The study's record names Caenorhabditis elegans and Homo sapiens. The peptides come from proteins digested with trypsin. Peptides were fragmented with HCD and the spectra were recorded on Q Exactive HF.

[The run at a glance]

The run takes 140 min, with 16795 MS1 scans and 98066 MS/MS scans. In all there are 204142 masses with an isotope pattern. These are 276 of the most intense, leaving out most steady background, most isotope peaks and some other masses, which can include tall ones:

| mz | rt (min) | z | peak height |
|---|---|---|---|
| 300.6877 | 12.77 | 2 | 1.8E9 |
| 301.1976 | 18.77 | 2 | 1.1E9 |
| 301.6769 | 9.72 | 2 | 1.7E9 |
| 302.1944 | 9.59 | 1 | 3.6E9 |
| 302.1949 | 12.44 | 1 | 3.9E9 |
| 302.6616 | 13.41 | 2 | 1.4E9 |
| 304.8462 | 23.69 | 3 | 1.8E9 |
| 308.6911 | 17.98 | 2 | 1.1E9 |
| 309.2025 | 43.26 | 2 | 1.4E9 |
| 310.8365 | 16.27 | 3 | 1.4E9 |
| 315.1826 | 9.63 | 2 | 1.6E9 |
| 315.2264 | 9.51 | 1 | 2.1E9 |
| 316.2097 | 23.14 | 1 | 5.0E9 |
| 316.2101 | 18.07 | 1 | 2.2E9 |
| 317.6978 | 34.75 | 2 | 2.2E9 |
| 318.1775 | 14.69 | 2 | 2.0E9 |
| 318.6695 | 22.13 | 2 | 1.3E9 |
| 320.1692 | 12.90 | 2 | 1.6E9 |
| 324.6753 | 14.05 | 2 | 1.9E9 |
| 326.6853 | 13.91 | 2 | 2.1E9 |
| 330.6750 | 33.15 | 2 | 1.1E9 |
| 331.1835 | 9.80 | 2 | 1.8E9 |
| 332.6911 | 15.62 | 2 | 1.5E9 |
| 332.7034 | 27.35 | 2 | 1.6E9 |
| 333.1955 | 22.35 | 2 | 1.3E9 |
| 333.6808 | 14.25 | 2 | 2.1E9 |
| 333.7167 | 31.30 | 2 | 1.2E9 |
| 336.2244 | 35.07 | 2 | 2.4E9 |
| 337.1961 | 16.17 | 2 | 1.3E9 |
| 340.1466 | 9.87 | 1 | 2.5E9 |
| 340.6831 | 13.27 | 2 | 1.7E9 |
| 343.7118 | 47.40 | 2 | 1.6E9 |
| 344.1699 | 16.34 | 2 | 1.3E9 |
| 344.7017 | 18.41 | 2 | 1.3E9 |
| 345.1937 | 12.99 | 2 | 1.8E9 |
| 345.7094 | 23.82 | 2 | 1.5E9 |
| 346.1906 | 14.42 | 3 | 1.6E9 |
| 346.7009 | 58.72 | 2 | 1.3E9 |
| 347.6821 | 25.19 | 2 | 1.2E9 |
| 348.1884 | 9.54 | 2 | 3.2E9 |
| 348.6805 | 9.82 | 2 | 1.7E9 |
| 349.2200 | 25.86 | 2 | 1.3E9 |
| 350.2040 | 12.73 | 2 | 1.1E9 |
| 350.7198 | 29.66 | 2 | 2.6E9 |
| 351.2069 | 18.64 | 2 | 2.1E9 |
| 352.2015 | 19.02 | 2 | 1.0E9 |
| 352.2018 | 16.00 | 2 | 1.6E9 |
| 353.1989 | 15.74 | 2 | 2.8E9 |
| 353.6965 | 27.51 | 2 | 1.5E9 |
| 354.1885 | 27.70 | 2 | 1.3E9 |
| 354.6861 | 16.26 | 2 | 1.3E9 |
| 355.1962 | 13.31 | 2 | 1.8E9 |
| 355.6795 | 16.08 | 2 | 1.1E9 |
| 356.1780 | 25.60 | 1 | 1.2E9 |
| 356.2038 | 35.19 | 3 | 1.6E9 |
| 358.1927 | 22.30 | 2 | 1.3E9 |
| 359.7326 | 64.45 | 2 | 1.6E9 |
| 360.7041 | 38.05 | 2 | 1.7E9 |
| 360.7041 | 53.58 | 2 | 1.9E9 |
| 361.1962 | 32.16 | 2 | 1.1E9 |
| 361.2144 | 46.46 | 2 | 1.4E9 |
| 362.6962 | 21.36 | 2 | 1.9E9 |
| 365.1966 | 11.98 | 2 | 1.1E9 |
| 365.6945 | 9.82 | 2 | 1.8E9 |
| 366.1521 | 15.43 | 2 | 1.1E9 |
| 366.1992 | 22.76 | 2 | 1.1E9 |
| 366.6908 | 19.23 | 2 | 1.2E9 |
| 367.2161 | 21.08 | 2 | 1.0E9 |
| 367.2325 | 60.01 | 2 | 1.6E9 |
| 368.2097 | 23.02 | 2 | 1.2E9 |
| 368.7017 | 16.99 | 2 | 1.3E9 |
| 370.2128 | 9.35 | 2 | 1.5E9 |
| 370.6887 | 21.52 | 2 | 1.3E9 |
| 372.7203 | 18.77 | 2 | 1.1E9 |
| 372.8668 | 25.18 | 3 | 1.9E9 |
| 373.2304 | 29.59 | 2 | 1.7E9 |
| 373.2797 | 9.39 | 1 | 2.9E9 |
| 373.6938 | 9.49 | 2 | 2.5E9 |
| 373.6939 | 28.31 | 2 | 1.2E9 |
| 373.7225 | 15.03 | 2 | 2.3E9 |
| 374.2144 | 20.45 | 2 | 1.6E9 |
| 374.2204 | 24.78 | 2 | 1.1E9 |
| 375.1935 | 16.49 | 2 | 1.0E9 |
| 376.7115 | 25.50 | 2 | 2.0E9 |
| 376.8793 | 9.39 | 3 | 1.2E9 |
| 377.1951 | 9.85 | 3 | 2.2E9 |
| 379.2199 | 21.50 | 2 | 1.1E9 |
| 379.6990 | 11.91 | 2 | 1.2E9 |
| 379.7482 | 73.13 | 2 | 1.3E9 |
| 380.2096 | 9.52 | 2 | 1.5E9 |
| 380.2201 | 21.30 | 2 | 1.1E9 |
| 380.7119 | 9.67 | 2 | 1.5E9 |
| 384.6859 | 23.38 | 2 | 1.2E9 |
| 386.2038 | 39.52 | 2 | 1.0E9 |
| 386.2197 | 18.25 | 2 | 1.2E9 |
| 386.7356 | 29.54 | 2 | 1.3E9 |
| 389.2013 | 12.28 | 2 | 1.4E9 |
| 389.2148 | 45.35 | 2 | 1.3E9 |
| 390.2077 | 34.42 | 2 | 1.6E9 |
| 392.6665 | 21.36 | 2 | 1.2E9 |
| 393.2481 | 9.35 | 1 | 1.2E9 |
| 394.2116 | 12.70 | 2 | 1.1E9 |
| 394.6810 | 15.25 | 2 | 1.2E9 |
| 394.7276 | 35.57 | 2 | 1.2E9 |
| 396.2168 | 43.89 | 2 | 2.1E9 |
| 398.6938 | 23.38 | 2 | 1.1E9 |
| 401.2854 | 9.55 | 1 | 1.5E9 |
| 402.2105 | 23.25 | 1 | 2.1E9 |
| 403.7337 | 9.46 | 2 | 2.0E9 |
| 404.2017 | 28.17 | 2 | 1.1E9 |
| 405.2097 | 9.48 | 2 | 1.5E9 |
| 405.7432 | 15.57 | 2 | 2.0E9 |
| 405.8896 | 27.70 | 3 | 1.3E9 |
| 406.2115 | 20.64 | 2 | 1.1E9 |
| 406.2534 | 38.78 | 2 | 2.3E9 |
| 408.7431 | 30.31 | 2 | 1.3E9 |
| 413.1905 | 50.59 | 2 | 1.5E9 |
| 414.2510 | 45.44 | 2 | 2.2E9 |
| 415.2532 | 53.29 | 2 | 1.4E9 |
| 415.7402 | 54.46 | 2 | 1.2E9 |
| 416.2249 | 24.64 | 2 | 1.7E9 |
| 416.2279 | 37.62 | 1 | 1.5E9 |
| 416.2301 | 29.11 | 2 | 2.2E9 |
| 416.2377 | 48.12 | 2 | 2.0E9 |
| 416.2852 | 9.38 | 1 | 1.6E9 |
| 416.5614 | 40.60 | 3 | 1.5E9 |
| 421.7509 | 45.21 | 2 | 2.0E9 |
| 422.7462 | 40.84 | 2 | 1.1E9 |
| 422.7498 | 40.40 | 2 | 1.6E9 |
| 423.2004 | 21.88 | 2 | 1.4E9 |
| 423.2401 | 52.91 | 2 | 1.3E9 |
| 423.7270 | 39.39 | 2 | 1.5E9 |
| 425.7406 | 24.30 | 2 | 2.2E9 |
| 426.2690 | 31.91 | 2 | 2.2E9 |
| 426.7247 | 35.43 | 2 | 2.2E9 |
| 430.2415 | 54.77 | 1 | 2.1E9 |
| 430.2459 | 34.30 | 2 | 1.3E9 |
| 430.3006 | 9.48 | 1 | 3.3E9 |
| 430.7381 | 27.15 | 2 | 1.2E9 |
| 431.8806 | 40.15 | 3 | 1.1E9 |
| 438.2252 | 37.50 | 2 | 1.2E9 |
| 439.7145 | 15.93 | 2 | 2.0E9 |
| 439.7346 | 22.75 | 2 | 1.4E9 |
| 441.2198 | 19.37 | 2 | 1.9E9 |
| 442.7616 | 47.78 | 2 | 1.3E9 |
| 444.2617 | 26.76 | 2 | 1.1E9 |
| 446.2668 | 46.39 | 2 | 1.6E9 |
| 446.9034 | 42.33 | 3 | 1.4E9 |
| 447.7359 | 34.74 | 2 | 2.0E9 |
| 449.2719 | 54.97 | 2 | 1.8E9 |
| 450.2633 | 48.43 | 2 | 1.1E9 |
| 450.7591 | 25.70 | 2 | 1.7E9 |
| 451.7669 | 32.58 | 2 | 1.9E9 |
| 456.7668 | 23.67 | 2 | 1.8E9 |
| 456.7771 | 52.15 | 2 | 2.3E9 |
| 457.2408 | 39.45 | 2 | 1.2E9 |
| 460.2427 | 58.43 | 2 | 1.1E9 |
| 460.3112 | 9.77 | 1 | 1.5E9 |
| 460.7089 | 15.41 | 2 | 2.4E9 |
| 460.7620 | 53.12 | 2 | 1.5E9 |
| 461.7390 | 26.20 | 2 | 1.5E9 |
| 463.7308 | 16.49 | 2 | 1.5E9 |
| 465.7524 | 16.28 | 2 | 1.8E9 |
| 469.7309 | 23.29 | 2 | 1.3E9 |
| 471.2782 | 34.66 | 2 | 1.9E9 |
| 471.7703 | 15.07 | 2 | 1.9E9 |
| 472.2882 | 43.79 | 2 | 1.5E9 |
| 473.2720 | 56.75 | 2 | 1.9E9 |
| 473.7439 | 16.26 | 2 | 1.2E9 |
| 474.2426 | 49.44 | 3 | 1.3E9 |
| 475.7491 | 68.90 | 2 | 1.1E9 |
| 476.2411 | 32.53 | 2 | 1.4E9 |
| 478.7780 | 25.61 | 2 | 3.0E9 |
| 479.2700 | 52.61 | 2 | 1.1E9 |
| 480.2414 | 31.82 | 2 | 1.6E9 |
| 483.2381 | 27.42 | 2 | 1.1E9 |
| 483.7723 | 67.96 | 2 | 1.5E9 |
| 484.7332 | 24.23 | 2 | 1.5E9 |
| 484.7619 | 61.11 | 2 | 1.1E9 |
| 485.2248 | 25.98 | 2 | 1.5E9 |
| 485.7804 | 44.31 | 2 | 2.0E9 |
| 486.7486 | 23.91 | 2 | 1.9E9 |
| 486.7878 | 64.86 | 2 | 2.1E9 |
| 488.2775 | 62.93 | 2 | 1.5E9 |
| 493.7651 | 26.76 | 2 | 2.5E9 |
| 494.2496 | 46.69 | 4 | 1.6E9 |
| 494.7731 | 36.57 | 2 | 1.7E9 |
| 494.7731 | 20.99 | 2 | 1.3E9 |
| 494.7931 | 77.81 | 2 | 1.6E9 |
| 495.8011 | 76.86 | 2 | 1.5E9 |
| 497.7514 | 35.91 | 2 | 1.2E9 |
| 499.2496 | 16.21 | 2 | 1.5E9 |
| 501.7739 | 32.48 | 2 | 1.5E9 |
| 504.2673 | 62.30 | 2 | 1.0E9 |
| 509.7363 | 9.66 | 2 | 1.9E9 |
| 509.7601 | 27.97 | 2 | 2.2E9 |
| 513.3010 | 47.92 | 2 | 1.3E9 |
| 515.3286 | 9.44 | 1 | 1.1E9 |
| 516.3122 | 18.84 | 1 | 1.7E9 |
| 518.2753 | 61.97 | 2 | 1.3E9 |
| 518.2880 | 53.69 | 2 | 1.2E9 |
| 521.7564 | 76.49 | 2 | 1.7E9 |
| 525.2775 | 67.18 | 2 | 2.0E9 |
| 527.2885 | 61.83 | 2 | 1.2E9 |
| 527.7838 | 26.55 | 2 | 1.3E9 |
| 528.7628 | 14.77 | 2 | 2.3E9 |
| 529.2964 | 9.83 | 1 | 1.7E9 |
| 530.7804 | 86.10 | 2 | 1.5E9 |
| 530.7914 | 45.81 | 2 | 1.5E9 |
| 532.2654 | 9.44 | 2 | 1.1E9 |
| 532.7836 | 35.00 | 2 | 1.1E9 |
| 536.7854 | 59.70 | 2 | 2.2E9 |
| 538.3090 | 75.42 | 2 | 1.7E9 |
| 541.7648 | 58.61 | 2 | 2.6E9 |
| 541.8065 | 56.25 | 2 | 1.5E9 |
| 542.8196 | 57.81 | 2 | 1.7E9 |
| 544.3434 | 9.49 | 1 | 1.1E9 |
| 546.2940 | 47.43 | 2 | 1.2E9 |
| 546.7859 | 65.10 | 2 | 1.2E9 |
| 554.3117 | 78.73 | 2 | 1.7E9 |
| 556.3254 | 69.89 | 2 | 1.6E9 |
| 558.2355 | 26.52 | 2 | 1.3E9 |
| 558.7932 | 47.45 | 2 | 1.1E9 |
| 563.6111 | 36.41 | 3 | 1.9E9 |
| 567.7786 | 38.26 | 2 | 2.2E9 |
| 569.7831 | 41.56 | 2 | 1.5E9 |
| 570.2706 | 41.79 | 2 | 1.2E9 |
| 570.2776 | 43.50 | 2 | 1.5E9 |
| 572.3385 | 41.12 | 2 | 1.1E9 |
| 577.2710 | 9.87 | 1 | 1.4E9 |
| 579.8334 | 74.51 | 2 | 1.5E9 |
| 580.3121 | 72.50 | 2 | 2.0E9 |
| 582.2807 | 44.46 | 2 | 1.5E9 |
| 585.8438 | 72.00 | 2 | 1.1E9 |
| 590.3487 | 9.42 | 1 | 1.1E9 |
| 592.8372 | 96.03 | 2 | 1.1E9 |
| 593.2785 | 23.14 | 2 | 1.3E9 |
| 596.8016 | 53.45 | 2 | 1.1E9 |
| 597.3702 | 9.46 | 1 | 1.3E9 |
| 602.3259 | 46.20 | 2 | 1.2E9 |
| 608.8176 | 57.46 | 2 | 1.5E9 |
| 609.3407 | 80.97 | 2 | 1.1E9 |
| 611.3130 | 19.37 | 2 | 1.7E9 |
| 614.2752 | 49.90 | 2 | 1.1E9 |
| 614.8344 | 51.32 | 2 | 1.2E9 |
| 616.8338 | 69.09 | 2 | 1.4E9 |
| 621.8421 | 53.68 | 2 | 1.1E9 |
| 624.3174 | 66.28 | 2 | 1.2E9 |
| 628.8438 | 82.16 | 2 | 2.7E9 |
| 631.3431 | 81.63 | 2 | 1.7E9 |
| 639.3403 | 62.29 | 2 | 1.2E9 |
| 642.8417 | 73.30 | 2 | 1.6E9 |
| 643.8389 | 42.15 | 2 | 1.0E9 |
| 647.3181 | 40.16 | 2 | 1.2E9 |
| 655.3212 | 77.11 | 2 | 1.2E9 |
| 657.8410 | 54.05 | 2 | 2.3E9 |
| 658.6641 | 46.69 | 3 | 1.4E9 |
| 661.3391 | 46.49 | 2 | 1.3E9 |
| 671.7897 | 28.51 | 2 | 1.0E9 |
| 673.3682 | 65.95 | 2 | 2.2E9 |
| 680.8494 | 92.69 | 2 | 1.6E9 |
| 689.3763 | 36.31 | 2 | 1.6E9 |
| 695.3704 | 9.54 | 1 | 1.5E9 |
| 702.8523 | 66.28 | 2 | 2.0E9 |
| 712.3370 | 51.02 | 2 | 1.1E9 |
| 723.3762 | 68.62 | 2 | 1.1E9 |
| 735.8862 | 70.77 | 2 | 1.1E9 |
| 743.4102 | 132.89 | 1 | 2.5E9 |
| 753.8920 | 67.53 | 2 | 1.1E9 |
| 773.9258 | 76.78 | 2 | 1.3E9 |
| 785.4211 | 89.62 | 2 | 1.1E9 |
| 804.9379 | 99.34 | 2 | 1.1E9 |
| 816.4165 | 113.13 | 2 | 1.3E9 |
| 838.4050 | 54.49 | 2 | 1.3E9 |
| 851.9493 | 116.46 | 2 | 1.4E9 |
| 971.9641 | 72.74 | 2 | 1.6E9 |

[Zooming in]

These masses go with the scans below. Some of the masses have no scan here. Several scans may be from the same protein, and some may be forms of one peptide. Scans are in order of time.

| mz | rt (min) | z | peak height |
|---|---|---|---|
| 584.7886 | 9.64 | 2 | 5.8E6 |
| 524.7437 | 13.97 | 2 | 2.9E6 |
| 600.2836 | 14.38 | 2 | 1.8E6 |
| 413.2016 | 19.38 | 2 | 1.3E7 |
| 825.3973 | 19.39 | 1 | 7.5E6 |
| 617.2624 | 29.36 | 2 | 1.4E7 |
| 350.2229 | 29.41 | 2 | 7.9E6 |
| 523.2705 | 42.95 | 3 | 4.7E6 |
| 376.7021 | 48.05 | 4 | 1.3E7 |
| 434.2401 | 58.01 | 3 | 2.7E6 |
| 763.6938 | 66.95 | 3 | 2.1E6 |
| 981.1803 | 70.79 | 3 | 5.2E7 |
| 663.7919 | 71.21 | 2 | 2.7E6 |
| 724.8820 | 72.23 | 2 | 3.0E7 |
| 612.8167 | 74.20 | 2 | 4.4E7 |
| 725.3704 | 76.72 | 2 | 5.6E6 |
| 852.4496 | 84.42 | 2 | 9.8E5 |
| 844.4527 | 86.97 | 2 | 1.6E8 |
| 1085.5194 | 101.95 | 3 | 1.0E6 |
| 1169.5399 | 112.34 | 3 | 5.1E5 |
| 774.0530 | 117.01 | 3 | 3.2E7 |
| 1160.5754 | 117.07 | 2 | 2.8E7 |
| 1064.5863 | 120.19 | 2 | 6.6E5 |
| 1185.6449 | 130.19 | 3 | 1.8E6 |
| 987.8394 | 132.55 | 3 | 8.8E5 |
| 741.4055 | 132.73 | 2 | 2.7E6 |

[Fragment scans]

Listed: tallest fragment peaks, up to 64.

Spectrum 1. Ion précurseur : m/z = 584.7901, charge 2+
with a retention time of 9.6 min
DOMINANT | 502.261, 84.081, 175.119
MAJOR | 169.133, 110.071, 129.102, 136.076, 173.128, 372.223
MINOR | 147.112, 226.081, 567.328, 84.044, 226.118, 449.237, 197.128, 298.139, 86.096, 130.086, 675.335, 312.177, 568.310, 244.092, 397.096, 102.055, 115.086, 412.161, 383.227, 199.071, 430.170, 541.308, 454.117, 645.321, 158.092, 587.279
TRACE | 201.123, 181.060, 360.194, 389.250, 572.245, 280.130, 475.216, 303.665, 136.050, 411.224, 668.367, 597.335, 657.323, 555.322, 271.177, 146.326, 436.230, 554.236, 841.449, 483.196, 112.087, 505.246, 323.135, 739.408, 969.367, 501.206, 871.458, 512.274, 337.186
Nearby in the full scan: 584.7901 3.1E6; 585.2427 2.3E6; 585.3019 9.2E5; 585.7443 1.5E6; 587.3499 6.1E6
Peptide: EYHAAPQPQK
Confidence in the match: 99%
Peak identities:
imm K-NH3: 84.081
imm H: 110.071
y1-H2O: 129.102
imm Y: 136.076
y3: 372.223
y1: 147.112
imm E-H2O: 84.044
y1-NH3: 130.086
a1: 102.055
b3-H2O: 412.161
b3: 430.170
b5: 572.245
y6: 668.367
y5: 597.335
b5-H2O: 554.236
b4-H2O: 483.196
y7: 739.408
b4: 501.206

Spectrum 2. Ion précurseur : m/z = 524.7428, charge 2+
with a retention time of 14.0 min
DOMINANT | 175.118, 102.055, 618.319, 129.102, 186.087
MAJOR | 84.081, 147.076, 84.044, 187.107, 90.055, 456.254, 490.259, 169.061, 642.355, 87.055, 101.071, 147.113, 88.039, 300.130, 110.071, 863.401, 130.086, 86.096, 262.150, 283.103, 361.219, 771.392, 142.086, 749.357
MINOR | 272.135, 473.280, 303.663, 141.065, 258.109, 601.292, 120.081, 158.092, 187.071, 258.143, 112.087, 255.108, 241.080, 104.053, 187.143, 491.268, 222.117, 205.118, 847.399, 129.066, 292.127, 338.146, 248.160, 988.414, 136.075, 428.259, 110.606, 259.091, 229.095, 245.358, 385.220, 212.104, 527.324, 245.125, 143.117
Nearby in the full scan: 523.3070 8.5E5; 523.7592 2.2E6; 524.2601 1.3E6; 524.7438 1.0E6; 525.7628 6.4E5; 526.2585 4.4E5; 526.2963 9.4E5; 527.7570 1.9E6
Peptide: ANNMQEVSR
Confidence in the match: 99%
Peak identities:
y1: 175.118
imm E: 102.055
y5: 618.319
b2: 186.087
imm E-H2O: 84.044
y4: 490.259
b2-NH3: 169.061
imm N: 87.055
imm Q: 101.071
b3: 300.130
y7: 863.401
y2: 262.150
b3-NH3: 283.103
y3: 361.219
y6: 749.357
a3: 272.135
y5-NH3: 601.292
a2: 158.092
imm R-NH3: 112.087
imm M: 104.053
y2-NH3: 245.125

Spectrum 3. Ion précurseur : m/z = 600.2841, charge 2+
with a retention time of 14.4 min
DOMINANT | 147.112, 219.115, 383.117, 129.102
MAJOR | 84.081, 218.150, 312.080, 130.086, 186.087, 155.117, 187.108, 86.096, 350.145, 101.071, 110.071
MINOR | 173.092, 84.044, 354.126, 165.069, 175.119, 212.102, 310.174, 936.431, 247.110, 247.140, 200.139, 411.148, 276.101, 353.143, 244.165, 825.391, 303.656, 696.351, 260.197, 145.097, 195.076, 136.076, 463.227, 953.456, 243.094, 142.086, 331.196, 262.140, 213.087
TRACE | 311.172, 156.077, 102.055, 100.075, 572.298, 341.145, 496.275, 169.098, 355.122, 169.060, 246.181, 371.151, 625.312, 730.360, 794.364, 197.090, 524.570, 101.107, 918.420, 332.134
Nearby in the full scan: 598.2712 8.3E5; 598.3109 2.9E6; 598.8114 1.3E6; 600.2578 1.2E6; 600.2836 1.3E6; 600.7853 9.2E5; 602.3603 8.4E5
Peptide: M[+15.9949]VQEAEK[+58.0055]YK
Confidence in the match: 75%
Peak identities:
y1: 147.112
a2: 219.115
y1-H2O: 129.102
imm K-NH3: 84.081
y1-NH3: 130.086
imm Q: 101.071
imm E-H2O: 84.044
y2: 310.174
y7-NH3: 936.431
b2: 247.110
y6: 825.391
y5: 696.351
imm Y: 136.076
y7: 953.456
b3-CH4SO: 311.172
imm E: 102.055
y3: 496.275
y4: 625.312
imm K: 101.107

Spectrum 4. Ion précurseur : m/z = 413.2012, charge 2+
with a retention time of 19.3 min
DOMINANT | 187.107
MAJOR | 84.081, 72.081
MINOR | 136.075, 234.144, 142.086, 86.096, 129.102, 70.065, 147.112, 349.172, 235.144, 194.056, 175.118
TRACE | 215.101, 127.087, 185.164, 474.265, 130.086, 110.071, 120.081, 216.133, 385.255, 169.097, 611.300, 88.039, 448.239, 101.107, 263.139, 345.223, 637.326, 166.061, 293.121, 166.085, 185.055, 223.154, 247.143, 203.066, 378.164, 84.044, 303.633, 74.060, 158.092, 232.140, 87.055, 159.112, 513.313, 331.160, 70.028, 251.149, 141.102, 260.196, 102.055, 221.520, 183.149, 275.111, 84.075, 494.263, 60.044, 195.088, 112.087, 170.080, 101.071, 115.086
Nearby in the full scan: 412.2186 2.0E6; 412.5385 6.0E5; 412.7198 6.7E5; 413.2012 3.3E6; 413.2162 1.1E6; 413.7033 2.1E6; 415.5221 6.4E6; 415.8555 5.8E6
Peptide: DVYVDSK
Confidence in the match: 99%
Peak identities:
a2: 187.107
imm K-NH3: 84.081
imm V: 72.081
imm Y: 136.075
y2: 234.144
y1-H2O: 129.102
y1: 147.112
y3: 349.172
int VY-CO: 235.144
b2: 215.101
y1-NH3: 130.086
y2-H2O: 216.133
y5: 611.300
a1: 88.039
y4: 448.239
imm K: 101.107
int VY: 263.139
int DS-H2O: 185.055
int DS: 203.066
b3: 378.164
y3-H2O: 331.160
imm S: 60.044

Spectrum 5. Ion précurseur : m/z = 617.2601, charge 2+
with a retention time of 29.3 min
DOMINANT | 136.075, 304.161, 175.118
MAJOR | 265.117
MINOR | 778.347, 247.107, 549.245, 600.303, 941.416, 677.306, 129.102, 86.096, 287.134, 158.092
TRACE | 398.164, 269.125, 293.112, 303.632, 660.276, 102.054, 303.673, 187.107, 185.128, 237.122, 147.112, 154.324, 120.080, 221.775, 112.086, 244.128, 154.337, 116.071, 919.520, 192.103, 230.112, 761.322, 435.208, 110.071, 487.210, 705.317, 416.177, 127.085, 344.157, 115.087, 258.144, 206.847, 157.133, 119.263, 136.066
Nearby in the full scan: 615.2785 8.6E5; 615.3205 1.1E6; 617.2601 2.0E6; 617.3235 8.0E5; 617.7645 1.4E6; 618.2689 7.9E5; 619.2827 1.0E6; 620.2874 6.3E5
Peptide: EYYTQNMER
Confidence in the match: 99%
Peak identities:
imm Y: 136.075
y2: 304.161
y1: 175.118
a2: 265.117
y6: 778.347
y4: 549.245
y7: 941.416
y5: 677.306
y2-NH3: 287.134
y1-NH3: 158.092
b2: 293.112
y5-NH3: 660.276
a1: 102.054
imm R-NH3: 112.086
int TQ: 230.112
y6-NH3: 761.322
y3: 435.208
int TQN: 344.157

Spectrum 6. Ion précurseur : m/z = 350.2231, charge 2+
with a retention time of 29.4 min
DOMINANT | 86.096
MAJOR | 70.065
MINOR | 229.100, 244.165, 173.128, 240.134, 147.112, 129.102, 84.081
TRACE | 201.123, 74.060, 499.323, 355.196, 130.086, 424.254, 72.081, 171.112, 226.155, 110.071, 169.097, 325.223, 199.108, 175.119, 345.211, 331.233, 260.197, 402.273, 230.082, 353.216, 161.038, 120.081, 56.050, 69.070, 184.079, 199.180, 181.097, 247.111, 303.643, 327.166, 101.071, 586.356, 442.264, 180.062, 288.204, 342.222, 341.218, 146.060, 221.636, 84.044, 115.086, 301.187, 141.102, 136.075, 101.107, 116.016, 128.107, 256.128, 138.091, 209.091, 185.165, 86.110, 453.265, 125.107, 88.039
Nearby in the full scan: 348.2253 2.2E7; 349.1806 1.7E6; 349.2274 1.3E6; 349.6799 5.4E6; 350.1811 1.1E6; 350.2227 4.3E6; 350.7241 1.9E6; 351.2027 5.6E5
Peptide: ISPAALK
Confidence in the match: 99%
Peak identities:
imm L/I: 86.096
imm P: 70.065
a2: 173.128
int PAA: 240.134
y1: 147.112
y1-H2O: 129.102
imm K-NH3: 84.081
b2: 201.123
y5: 499.323
y1-NH3: 130.086
int PA: 169.097
y3: 331.233
y2: 260.197
y4: 402.273
int PAAL: 353.216
int SPAA: 327.166
y6: 586.356
precursor-H2O^2+: 341.218
int PA-CO: 141.102
imm K: 101.107
int SPA: 256.128

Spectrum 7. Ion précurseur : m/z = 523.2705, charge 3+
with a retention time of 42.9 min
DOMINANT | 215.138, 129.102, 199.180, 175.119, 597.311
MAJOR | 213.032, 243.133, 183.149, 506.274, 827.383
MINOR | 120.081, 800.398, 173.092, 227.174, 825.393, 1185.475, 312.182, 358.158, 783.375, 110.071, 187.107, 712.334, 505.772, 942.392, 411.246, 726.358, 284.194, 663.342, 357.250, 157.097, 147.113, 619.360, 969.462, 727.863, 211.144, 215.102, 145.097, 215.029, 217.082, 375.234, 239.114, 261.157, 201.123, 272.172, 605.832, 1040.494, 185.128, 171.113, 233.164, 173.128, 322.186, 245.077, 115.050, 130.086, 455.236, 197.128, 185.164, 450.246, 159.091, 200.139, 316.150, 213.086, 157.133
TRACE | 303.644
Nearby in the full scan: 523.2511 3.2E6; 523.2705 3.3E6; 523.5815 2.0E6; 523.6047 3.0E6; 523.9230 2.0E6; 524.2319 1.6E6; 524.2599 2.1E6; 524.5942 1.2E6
Peptide: IETALAGSPC[+57.0215]LGHNK
Confidence in the match: 90%
Peak identities:
a2: 215.138
y1-H2O: 129.102
b2: 243.133
y7: 825.393
imm H: 110.071
y13^2+: 663.342
y1: 147.113
y9: 969.462
y14^2+: 727.863
y2: 261.157
y10: 1040.494
y1-NH3: 130.086
y4: 455.236
Probable second peptide in the scan: ILGVGGEDDDGEVHR (3+), giving y1 175.119, b2 227.174, b3 284.194, y3 411.246, y5 597.311, y6 712.334, y8 942.392, y11 1185.475

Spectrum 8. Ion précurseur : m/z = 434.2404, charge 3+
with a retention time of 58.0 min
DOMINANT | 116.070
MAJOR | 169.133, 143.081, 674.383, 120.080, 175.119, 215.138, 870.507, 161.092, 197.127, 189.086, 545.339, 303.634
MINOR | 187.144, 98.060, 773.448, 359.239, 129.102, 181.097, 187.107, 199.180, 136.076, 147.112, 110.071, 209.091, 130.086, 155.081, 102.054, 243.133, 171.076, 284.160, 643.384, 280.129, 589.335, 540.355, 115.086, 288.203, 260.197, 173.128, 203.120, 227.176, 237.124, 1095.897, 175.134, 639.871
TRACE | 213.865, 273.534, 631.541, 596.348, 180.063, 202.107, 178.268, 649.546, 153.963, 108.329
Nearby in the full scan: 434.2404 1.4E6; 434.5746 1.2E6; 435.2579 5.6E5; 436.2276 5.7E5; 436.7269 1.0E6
Peptide: STLEPVEK[+58.0055]ALR
Confidence in the match: 75%
Peak identities:
y5: 674.383
y1: 175.119
y7: 870.507
a2: 161.092
b2: 189.086
y4: 545.339
y6: 773.448
y3: 359.239
imm E: 102.054
b2-H2O: 171.076
b3-H2O: 284.160
y2: 288.203

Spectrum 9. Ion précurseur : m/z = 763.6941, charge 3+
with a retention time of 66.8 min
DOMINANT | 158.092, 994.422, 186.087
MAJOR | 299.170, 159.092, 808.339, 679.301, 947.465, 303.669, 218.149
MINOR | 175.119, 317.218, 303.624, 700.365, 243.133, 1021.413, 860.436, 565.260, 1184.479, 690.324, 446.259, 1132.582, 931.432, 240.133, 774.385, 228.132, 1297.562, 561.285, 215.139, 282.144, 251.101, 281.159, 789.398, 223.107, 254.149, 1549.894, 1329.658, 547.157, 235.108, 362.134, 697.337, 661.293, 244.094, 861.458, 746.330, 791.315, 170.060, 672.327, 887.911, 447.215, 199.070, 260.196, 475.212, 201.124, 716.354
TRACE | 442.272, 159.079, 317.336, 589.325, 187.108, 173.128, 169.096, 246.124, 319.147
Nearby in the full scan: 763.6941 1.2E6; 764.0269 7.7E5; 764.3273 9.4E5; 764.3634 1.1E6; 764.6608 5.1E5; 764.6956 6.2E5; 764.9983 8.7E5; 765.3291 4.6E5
Peptide: NALESYAFNM[+15.9949]K[+57.0215]SAVEDEGLK
Confidence in the match: 90%
Peak identities:
a2: 158.092
b2: 186.087
b3: 299.170
y9: 947.465
y3: 317.218
y8: 860.436
y6: 690.324
y4: 446.259
y10: 1132.582
y16^2+: 931.432
y5: 561.285
b3-NH3: 282.144
b3-H2O: 281.159
y7: 789.398
y12-CH4SO: 1329.658
y12^2+: 697.337
y15^2+: 887.911
y2: 260.196

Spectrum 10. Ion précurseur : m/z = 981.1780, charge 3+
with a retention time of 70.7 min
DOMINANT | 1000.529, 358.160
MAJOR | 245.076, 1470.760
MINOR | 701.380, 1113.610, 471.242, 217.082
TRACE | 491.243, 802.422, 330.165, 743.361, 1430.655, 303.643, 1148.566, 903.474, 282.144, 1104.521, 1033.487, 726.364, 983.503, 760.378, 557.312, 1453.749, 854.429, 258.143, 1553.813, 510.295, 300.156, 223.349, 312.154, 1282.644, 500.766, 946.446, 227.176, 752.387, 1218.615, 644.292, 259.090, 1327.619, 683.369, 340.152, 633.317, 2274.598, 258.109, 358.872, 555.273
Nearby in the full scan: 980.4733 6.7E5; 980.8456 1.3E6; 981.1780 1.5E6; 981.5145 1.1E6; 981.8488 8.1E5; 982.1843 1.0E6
Peptide: EDLIQLLSIMEGELQAREDVIHM[+15.9949]LK at M+2
Confidence in the match: 25%
Other candidates: EDLIQLLSIM[+15.9949]EGELQAREDVIHMLK at M+2 (confidence 20%)
Peak identities, taking the likeliest candidate:
b3: 358.160
b2: 245.076
b4: 471.242
a2: 217.082
a3: 330.165
int GEL-H2O: 282.144
y7-NH3: 854.429
int GEL: 300.156
y8^2+: 500.766
int LI: 227.176
b3-H2O: 340.152

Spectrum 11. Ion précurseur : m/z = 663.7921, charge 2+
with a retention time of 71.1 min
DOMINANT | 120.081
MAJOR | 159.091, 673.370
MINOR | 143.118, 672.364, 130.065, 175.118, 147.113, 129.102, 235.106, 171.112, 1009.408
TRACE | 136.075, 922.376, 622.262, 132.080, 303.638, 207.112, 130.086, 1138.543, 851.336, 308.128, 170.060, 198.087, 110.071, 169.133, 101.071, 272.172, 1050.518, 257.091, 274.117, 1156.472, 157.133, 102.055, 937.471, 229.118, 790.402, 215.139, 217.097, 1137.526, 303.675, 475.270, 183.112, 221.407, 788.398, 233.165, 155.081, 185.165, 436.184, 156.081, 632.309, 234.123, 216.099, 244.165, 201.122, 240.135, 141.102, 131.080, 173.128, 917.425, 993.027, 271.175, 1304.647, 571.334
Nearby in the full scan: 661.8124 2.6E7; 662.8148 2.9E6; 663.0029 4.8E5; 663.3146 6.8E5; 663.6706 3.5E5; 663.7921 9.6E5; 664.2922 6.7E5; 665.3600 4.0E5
Peptide: GLFSANDWQ[+0.9840]C[+57.0215]K
Confidence in the match: 98%
Peak identities:
imm F: 120.081
imm W: 159.091
a2: 143.118
y1: 147.113
y1-H2O: 129.102
int FS: 235.106
b2: 171.112
y8: 1009.408
y7: 922.376
y4: 622.262
int FS-CO: 207.112
y1-NH3: 130.086
y6: 851.336
y9: 1156.472
int FS-H2O: 217.097
y3: 436.184

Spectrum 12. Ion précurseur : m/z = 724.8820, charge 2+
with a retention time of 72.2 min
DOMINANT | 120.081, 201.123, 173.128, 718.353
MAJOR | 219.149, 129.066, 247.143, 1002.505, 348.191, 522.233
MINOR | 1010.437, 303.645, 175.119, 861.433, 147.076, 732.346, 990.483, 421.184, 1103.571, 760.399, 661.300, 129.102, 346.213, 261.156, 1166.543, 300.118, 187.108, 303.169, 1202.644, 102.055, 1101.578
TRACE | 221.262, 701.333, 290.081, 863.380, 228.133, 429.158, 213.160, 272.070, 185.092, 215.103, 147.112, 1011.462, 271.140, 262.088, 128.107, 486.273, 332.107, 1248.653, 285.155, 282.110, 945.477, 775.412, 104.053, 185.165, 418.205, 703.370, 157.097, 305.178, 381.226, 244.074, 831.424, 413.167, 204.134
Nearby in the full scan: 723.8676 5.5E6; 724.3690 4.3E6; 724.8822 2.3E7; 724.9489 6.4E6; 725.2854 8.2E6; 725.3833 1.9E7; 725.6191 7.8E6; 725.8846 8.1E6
Peptide: TVFVGNLPVTC[+57.0215]NK
Confidence in the match: 99%
Peak identities:
imm F: 120.081
b2: 201.123
a2: 173.128
y6: 718.353
int VF-CO: 219.149
int VF: 247.143
y9: 1002.505
b3: 348.191
y4: 522.233
y3: 421.184
y1-H2O: 129.102
int VFV: 346.213
y2: 261.156
y10: 1101.578
y6-NH3: 701.333
int NL: 228.133
y1: 147.112
int VGN: 271.140
b5-H2O: 486.273
y11: 1248.653
int GNL: 285.155
y8: 945.477
int FVGN: 418.205
int VG: 157.097
y7: 831.424

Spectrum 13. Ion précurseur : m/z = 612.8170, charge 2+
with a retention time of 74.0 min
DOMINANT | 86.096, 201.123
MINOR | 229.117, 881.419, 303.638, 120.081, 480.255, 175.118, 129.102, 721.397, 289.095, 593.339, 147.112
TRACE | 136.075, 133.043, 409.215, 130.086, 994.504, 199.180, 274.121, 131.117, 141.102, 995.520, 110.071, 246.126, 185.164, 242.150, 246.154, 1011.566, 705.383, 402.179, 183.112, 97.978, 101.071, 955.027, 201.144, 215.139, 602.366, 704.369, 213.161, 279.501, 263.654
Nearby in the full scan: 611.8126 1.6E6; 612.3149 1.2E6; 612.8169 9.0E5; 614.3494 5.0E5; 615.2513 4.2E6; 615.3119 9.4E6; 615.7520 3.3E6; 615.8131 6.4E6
Peptide: no reliable match

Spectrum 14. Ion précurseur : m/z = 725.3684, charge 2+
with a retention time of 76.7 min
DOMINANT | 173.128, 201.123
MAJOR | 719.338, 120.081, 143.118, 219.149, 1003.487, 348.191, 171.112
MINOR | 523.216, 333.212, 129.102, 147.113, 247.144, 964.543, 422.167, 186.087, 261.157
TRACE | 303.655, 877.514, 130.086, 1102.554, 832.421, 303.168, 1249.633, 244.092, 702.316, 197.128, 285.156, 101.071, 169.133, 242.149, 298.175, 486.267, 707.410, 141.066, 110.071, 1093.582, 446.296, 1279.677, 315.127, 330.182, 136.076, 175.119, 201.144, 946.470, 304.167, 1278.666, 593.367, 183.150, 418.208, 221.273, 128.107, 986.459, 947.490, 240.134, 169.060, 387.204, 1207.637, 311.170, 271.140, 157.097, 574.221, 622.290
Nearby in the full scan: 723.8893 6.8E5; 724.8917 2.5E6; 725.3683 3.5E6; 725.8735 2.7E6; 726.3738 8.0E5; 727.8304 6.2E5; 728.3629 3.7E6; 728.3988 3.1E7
Relative to scan 12, this peptide measures about 0.97 Da heavier. The peaks in common include that scan's b2, b3 and y1. Shifted by that mass: that scan's y3 to 422.167, y4 to 523.216, y6 to 719.338, y8 to 946.470, y9 to 1003.487.
Peptide: TVFVGNLPVTC[+57.0215]N[+0.9840]K
Confidence in the match: 99%
Peak identities:
a2: 173.128
b2: 201.123
y6: 719.338
imm F: 120.081
int VF-CO: 219.149
y9: 1003.487
b3: 348.191
y4: 523.216
y1-H2O: 129.102
y1: 147.113
int VF: 247.144
y3: 422.167
y1-NH3: 130.086
y10: 1102.554
y7: 832.421
y11: 1249.633
y6-NH3: 702.316
int PV: 197.128
int GNL: 285.156
int PV-CO: 169.133
int PVT: 298.175
b5-H2O: 486.267
b3-H2O: 330.182
y8: 946.470
int FVG: 304.167
int FVGN: 418.208
y9-NH3: 986.459
int VGN: 271.140
int VG: 157.097
y5: 622.290

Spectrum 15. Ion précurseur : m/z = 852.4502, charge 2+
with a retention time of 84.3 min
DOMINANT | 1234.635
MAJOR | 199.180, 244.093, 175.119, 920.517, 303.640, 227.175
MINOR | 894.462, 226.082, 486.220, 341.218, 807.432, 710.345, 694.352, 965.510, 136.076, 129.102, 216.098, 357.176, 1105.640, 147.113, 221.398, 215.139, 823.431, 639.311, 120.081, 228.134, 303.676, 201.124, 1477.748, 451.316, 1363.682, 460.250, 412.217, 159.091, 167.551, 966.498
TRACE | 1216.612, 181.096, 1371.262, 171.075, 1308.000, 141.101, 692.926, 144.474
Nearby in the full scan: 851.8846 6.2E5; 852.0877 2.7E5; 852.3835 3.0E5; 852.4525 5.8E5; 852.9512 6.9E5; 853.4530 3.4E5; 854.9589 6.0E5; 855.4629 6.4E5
Peptide: no reliable match

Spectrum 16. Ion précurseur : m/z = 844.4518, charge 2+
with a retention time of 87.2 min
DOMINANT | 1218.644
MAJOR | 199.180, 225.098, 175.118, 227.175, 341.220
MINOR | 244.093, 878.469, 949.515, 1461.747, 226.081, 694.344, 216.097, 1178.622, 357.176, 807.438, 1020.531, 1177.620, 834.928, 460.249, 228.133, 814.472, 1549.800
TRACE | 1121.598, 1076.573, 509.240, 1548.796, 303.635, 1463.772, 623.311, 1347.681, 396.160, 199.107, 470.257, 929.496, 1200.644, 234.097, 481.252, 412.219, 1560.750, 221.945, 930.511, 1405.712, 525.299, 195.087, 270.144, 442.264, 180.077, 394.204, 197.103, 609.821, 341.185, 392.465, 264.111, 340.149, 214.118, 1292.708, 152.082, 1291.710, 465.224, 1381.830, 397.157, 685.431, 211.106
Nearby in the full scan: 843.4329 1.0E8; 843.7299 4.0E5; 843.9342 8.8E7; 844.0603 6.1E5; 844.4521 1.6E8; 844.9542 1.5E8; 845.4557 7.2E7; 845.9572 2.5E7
Peptide: IINEPTAAAIAYGLDR
Confidence in the match: 99%
Peak identities:
y12: 1218.644
a2: 199.180
y1: 175.118
b2: 227.175
b3: 341.220
int NE: 244.093
y8: 878.469
y9: 949.515
y14: 1461.747
int NE-H2O: 226.081
y6: 694.344
int NE-CO: 216.097
int INE: 357.176
y7: 807.438
y10: 1020.531
y4: 460.249
int IN: 228.133
y11: 1121.598
y5: 623.311
y13: 1347.681
int PT: 199.107
b4: 470.257
y12-H2O: 1200.644
int PTAAA: 412.219
int PTAAAI: 525.299
int PTA: 270.144
a4: 442.264
y12^2+: 609.821
int AAA: 214.118

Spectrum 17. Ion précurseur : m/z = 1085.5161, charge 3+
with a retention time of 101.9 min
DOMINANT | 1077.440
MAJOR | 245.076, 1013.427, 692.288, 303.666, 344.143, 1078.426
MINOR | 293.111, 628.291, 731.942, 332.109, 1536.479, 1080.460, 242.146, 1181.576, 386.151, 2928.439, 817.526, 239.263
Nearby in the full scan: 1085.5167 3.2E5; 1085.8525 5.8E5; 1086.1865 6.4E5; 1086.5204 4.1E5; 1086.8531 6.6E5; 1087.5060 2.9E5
Peptide: VLAGLLHLGNIQFAASEDEAQPC[+57.0215]QPM[+15.9949]DDAK
Confidence in the match: 60%
Peak identities:
y9: 1077.440
y18^2+: 1013.427
y6: 692.288
y6-CH4SO: 628.291
int SED: 332.109
int QPC[+57.0215]: 386.151
b8: 817.526

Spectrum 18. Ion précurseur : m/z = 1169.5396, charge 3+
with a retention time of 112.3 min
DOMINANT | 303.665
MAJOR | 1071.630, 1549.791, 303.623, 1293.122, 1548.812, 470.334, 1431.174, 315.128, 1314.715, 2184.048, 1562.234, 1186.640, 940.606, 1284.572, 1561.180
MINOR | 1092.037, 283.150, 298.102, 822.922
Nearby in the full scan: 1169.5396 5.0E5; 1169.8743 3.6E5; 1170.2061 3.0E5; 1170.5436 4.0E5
Peptide: GQEAGGFFEDASQYDENLSFQDMNLSRPLLK
Confidence in the match: 90%
Peak identities:
y9: 1071.630
y13: 1548.812
y4: 470.334
b3: 315.128
y11: 1314.715
y18^2+: 1092.037
b3-NH3: 298.102

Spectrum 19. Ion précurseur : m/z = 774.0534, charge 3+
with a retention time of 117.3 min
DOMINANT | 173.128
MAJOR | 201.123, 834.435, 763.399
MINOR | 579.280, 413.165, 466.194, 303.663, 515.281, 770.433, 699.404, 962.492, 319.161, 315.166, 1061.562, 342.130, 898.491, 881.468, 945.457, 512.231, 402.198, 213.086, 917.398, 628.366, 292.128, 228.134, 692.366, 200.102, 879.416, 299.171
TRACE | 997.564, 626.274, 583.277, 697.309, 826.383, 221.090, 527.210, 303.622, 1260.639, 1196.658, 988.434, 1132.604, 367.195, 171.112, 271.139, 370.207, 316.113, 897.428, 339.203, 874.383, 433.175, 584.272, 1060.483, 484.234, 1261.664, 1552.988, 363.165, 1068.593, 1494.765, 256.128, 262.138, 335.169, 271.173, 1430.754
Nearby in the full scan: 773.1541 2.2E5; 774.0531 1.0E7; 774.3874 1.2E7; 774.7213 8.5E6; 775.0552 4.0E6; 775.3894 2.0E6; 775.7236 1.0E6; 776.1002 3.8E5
Peptide: SINPDEAVAYGAAVQAAILM[+15.9949]GDK
Confidence in the match: 99%
Peak identities:
a2: 173.128
b2: 201.123
y8: 834.435
y7: 763.399
y5: 579.280
int PDEA: 413.165
y4: 466.194
y5-CH4SO: 515.281
y8-CH4SO: 770.433
y7-CH4SO: 699.404
y9: 962.492
y3: 319.161
b3: 315.166
y10: 1061.562
int PDE: 342.130
y9-CH4SO: 898.491
y9-NH3: 945.457
int PDEAV: 512.231
y4-CH4SO: 402.198
int PD: 213.086
y6-CH4SO: 628.366
int AYG: 292.128
int IN: 228.134
y6: 692.366
int QA: 200.102
b9-H2O: 879.416
int AVQ: 299.171
y10-CH4SO: 997.564
b8: 826.383
int YG: 221.090
y13: 1260.639
y13-CH4SO: 1196.658
y11: 1132.604
int AV: 171.112
int QAA: 271.139
int AAVQ: 370.207
int DEA: 316.113
b9: 897.428
int LM[+15.9949]GD: 433.175
b10: 1060.483
int AYGA: 363.165
y15: 1494.765
y2: 262.138
y15-CH4SO: 1430.754

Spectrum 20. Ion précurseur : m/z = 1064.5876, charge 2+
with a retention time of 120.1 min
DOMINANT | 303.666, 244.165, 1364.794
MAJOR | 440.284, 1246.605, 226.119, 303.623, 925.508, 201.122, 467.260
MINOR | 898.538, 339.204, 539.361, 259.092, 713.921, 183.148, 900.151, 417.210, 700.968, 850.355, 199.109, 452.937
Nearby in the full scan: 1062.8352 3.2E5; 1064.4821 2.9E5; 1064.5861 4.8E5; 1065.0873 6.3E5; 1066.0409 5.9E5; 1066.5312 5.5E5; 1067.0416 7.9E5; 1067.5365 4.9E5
Peptide: SLFSSLEPQIQPVYVPVPK
Confidence in the match: 90%
Peak identities:
y2: 244.165
y12: 1364.794
y4: 440.284
int PQ: 226.119
b2: 201.122
int PQIQ: 467.260
y8: 898.538
int PQI: 339.204
y5: 539.361
b4-H2O: 417.210

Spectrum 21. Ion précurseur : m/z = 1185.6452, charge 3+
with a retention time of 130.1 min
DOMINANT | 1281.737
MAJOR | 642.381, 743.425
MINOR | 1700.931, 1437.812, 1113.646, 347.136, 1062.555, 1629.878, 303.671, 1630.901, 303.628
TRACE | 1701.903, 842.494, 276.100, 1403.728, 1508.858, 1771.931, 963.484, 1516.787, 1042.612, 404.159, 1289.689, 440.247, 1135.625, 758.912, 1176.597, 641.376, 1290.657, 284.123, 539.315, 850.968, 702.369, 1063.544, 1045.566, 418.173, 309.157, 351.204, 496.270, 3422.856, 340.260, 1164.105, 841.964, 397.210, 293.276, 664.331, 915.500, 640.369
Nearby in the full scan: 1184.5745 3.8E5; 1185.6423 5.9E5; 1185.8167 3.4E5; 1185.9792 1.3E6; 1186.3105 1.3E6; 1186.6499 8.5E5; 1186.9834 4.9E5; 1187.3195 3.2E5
Peptide: LLLADENGHVGGLNLLAAGAM[+15.9949]AGVPAASLVTPADVIK
Confidence in the match: 90%
Peak identities:
y13: 1281.737
y6: 642.381
y7: 743.425
b17: 1700.931
y15: 1437.812
y11: 1113.646
int AGAM[+15.9949]: 347.136
b10: 1062.555
b16: 1629.878
y8: 842.494
int GAM[+15.9949]: 276.100
b14: 1403.728
y16: 1508.858
b9: 963.484
b15: 1516.787
y10: 1042.612
b13: 1289.689
int PAASL: 440.247
b15^2+: 758.912
b12: 1176.597
y13^2+: 641.376
int PAD: 284.123
int PAASLV: 539.315
b17^2+: 850.968
b14^2+: 702.369
b3: 340.260
b17-H2O^2+: 841.964

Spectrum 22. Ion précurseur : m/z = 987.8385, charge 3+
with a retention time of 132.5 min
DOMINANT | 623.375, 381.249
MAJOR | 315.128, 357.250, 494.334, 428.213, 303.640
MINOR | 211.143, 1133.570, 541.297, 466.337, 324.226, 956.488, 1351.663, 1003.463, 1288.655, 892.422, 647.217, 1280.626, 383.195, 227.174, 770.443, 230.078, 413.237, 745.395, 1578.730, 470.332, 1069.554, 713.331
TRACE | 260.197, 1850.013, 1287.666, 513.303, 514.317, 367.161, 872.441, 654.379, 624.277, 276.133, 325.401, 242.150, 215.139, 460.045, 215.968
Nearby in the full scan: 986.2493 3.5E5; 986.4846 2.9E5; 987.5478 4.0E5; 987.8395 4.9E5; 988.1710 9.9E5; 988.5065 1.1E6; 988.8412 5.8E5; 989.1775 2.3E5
Peptide: GEQILLSDNAASLAVQAFLQM[+15.9949]C[+57.0215]N[+0.9840]LPIK
Confidence in the match: 90%
Peak identities:
b3: 315.128
y3: 357.250
b4: 428.213
y9: 1133.570
b5: 541.297
int LPI: 324.226
y8-CH4SO: 956.488
y11: 1351.663
y8-NH3: 1003.463
y7: 892.422
y10: 1280.626
y6: 745.395
y4: 470.332
y2: 260.197
y11-CH4SO: 1287.666
a5: 513.303
b6: 654.379

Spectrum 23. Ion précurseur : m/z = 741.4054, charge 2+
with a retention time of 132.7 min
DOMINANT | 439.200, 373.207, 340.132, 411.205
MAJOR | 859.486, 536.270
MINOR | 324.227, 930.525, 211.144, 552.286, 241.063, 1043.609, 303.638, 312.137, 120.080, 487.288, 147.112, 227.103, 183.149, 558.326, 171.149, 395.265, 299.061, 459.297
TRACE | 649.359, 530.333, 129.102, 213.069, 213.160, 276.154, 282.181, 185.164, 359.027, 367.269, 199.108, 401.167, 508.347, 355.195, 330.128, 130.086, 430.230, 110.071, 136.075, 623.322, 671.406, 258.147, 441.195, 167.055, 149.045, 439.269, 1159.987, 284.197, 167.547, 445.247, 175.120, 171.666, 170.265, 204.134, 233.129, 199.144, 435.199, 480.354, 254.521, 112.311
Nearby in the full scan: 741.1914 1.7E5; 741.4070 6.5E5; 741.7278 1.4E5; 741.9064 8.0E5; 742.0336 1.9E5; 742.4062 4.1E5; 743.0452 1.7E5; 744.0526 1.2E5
Peptide: C[+39.9949]PVVLAPLLYPEK
Confidence in the match: 75%
Peak identities:
b4: 439.200
y3: 373.207
b3: 340.132
a4: 411.205
y7: 859.486
y4: 536.270
int PLL: 324.227
y8: 930.525
int PL: 211.144
b5: 552.286
b2: 241.063
y9: 1043.609
a3: 312.137
int PLLY: 487.288
y1: 147.112
int PE: 227.103
int PL-CO: 183.149
int VV-CO: 171.149
int LAPL: 395.265
y5: 649.359
y1-H2O: 129.102
a2: 213.069
int VL: 213.160
y2: 276.154
int LAP: 282.181
int VL-CO: 185.164
int PE-CO: 199.108
y3-H2O: 355.195
y1-NH3: 130.086
imm Y: 136.075
b6: 623.322
y2-H2O: 258.147
int VLA: 284.197
int VV: 199.144

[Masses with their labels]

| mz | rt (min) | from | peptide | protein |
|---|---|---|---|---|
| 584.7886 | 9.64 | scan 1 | EYHAAPQPQK | MYO19 |
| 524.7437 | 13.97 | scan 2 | ANNMQEVSR | CLPB |
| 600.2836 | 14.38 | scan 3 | M[+15.9949]VQEAEK[+58.0055]YK (uncertain) | HSPA1A (or a close relative), if the peptide is right |
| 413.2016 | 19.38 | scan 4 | DVYVDSK | NDUFAF4 |
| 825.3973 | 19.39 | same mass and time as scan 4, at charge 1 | DVYVDSK | NDUFAF4 |
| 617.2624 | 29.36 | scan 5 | EYYTQNMER | RBM22 |
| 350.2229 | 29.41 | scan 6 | ISPAALK | PYCR2 |
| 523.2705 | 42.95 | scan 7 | IETALAGSPC[+57.0215]LGHNK | MYO19 |
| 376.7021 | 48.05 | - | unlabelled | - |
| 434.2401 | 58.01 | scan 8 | STLEPVEK[+58.0055]ALR (uncertain) | HSPA1A (or a close relative), if the peptide is right |
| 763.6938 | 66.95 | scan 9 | NALESYAFNM[+15.9949]K[+57.0215]SAVEDEGLK | HSPA1A |
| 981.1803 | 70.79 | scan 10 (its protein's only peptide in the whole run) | EDLIQLLSIMEGELQAREDVIHM[+15.9949]LK at M+2 (only a guess) | FILIP1, if the peptide is right (rests on one peptide) |
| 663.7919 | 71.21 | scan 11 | GLFSANDWQ[+0.9840]C[+57.0215]K | ZRANB2 |
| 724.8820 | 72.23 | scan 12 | TVFVGNLPVTC[+57.0215]NK | RBM34 |
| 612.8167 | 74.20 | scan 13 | unlabelled | - |
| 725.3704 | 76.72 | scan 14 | TVFVGNLPVTC[+57.0215]N[+0.9840]K | RBM34 |
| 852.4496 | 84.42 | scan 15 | unlabelled | - |
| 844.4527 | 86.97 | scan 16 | IINEPTAAAIAYGLDR | HSPA1A (or a close relative) |
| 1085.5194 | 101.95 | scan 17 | VLAGLLHLGNIQFAASEDEAQPC[+57.0215]QPM[+15.9949]DDAK (uncertain) | MYO19, if the peptide is right |
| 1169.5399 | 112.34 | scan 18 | GQEAGGFFEDASQYDENLSFQDMNLSRPLLK | DDX27 |
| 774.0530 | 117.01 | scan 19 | SINPDEAVAYGAAVQAAILM[+15.9949]GDK | HSPA1A (or a close relative) |
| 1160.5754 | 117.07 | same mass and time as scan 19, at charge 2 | SINPDEAVAYGAAVQAAILM[+15.9949]GDK | HSPA1A (or a close relative) |
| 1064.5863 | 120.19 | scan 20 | SLFSSLEPQIQPVYVPVPK | RBM34 |
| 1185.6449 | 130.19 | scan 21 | LLLADENGHVGGLNLLAAGAM[+15.9949]AGVPAASLVTPADVIK | SLC25A12 |
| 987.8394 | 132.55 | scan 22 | GEQILLSDNAASLAVQAFLQM[+15.9949]C[+57.0215]N[+0.9840]LPIK | MTX2 |
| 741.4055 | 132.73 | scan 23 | C[+39.9949]PVVLAPLLYPEK (uncertain) | CNOT1, if the peptide is right |

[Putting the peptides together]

- Scans 1 and 7: 2 peptides of Unconventional myosin-XIX (MYO19, Q96H55, Homo sapiens). These scans cover residues 92-101 and 506-520 of its 970 residues. Scan 17 may belong here too.
- Scans 9, 16 and 19: 3 peptides of Heat shock 70 kDa protein 1A (HSPA1A, P0DMV8, Homo sapiens). These scans cover residues 172-187, 362-384 and 540-559 of its 641 residues. 2 of the peptides could also come from a close relative. Scans 3 and 8 may belong here too.
- Scans 12, 14 and 20: 2 peptides of RNA-binding protein 34 (RBM34, P42696, Homo sapiens). These scans cover residues 58-76 and 186-198 of its 430 residues.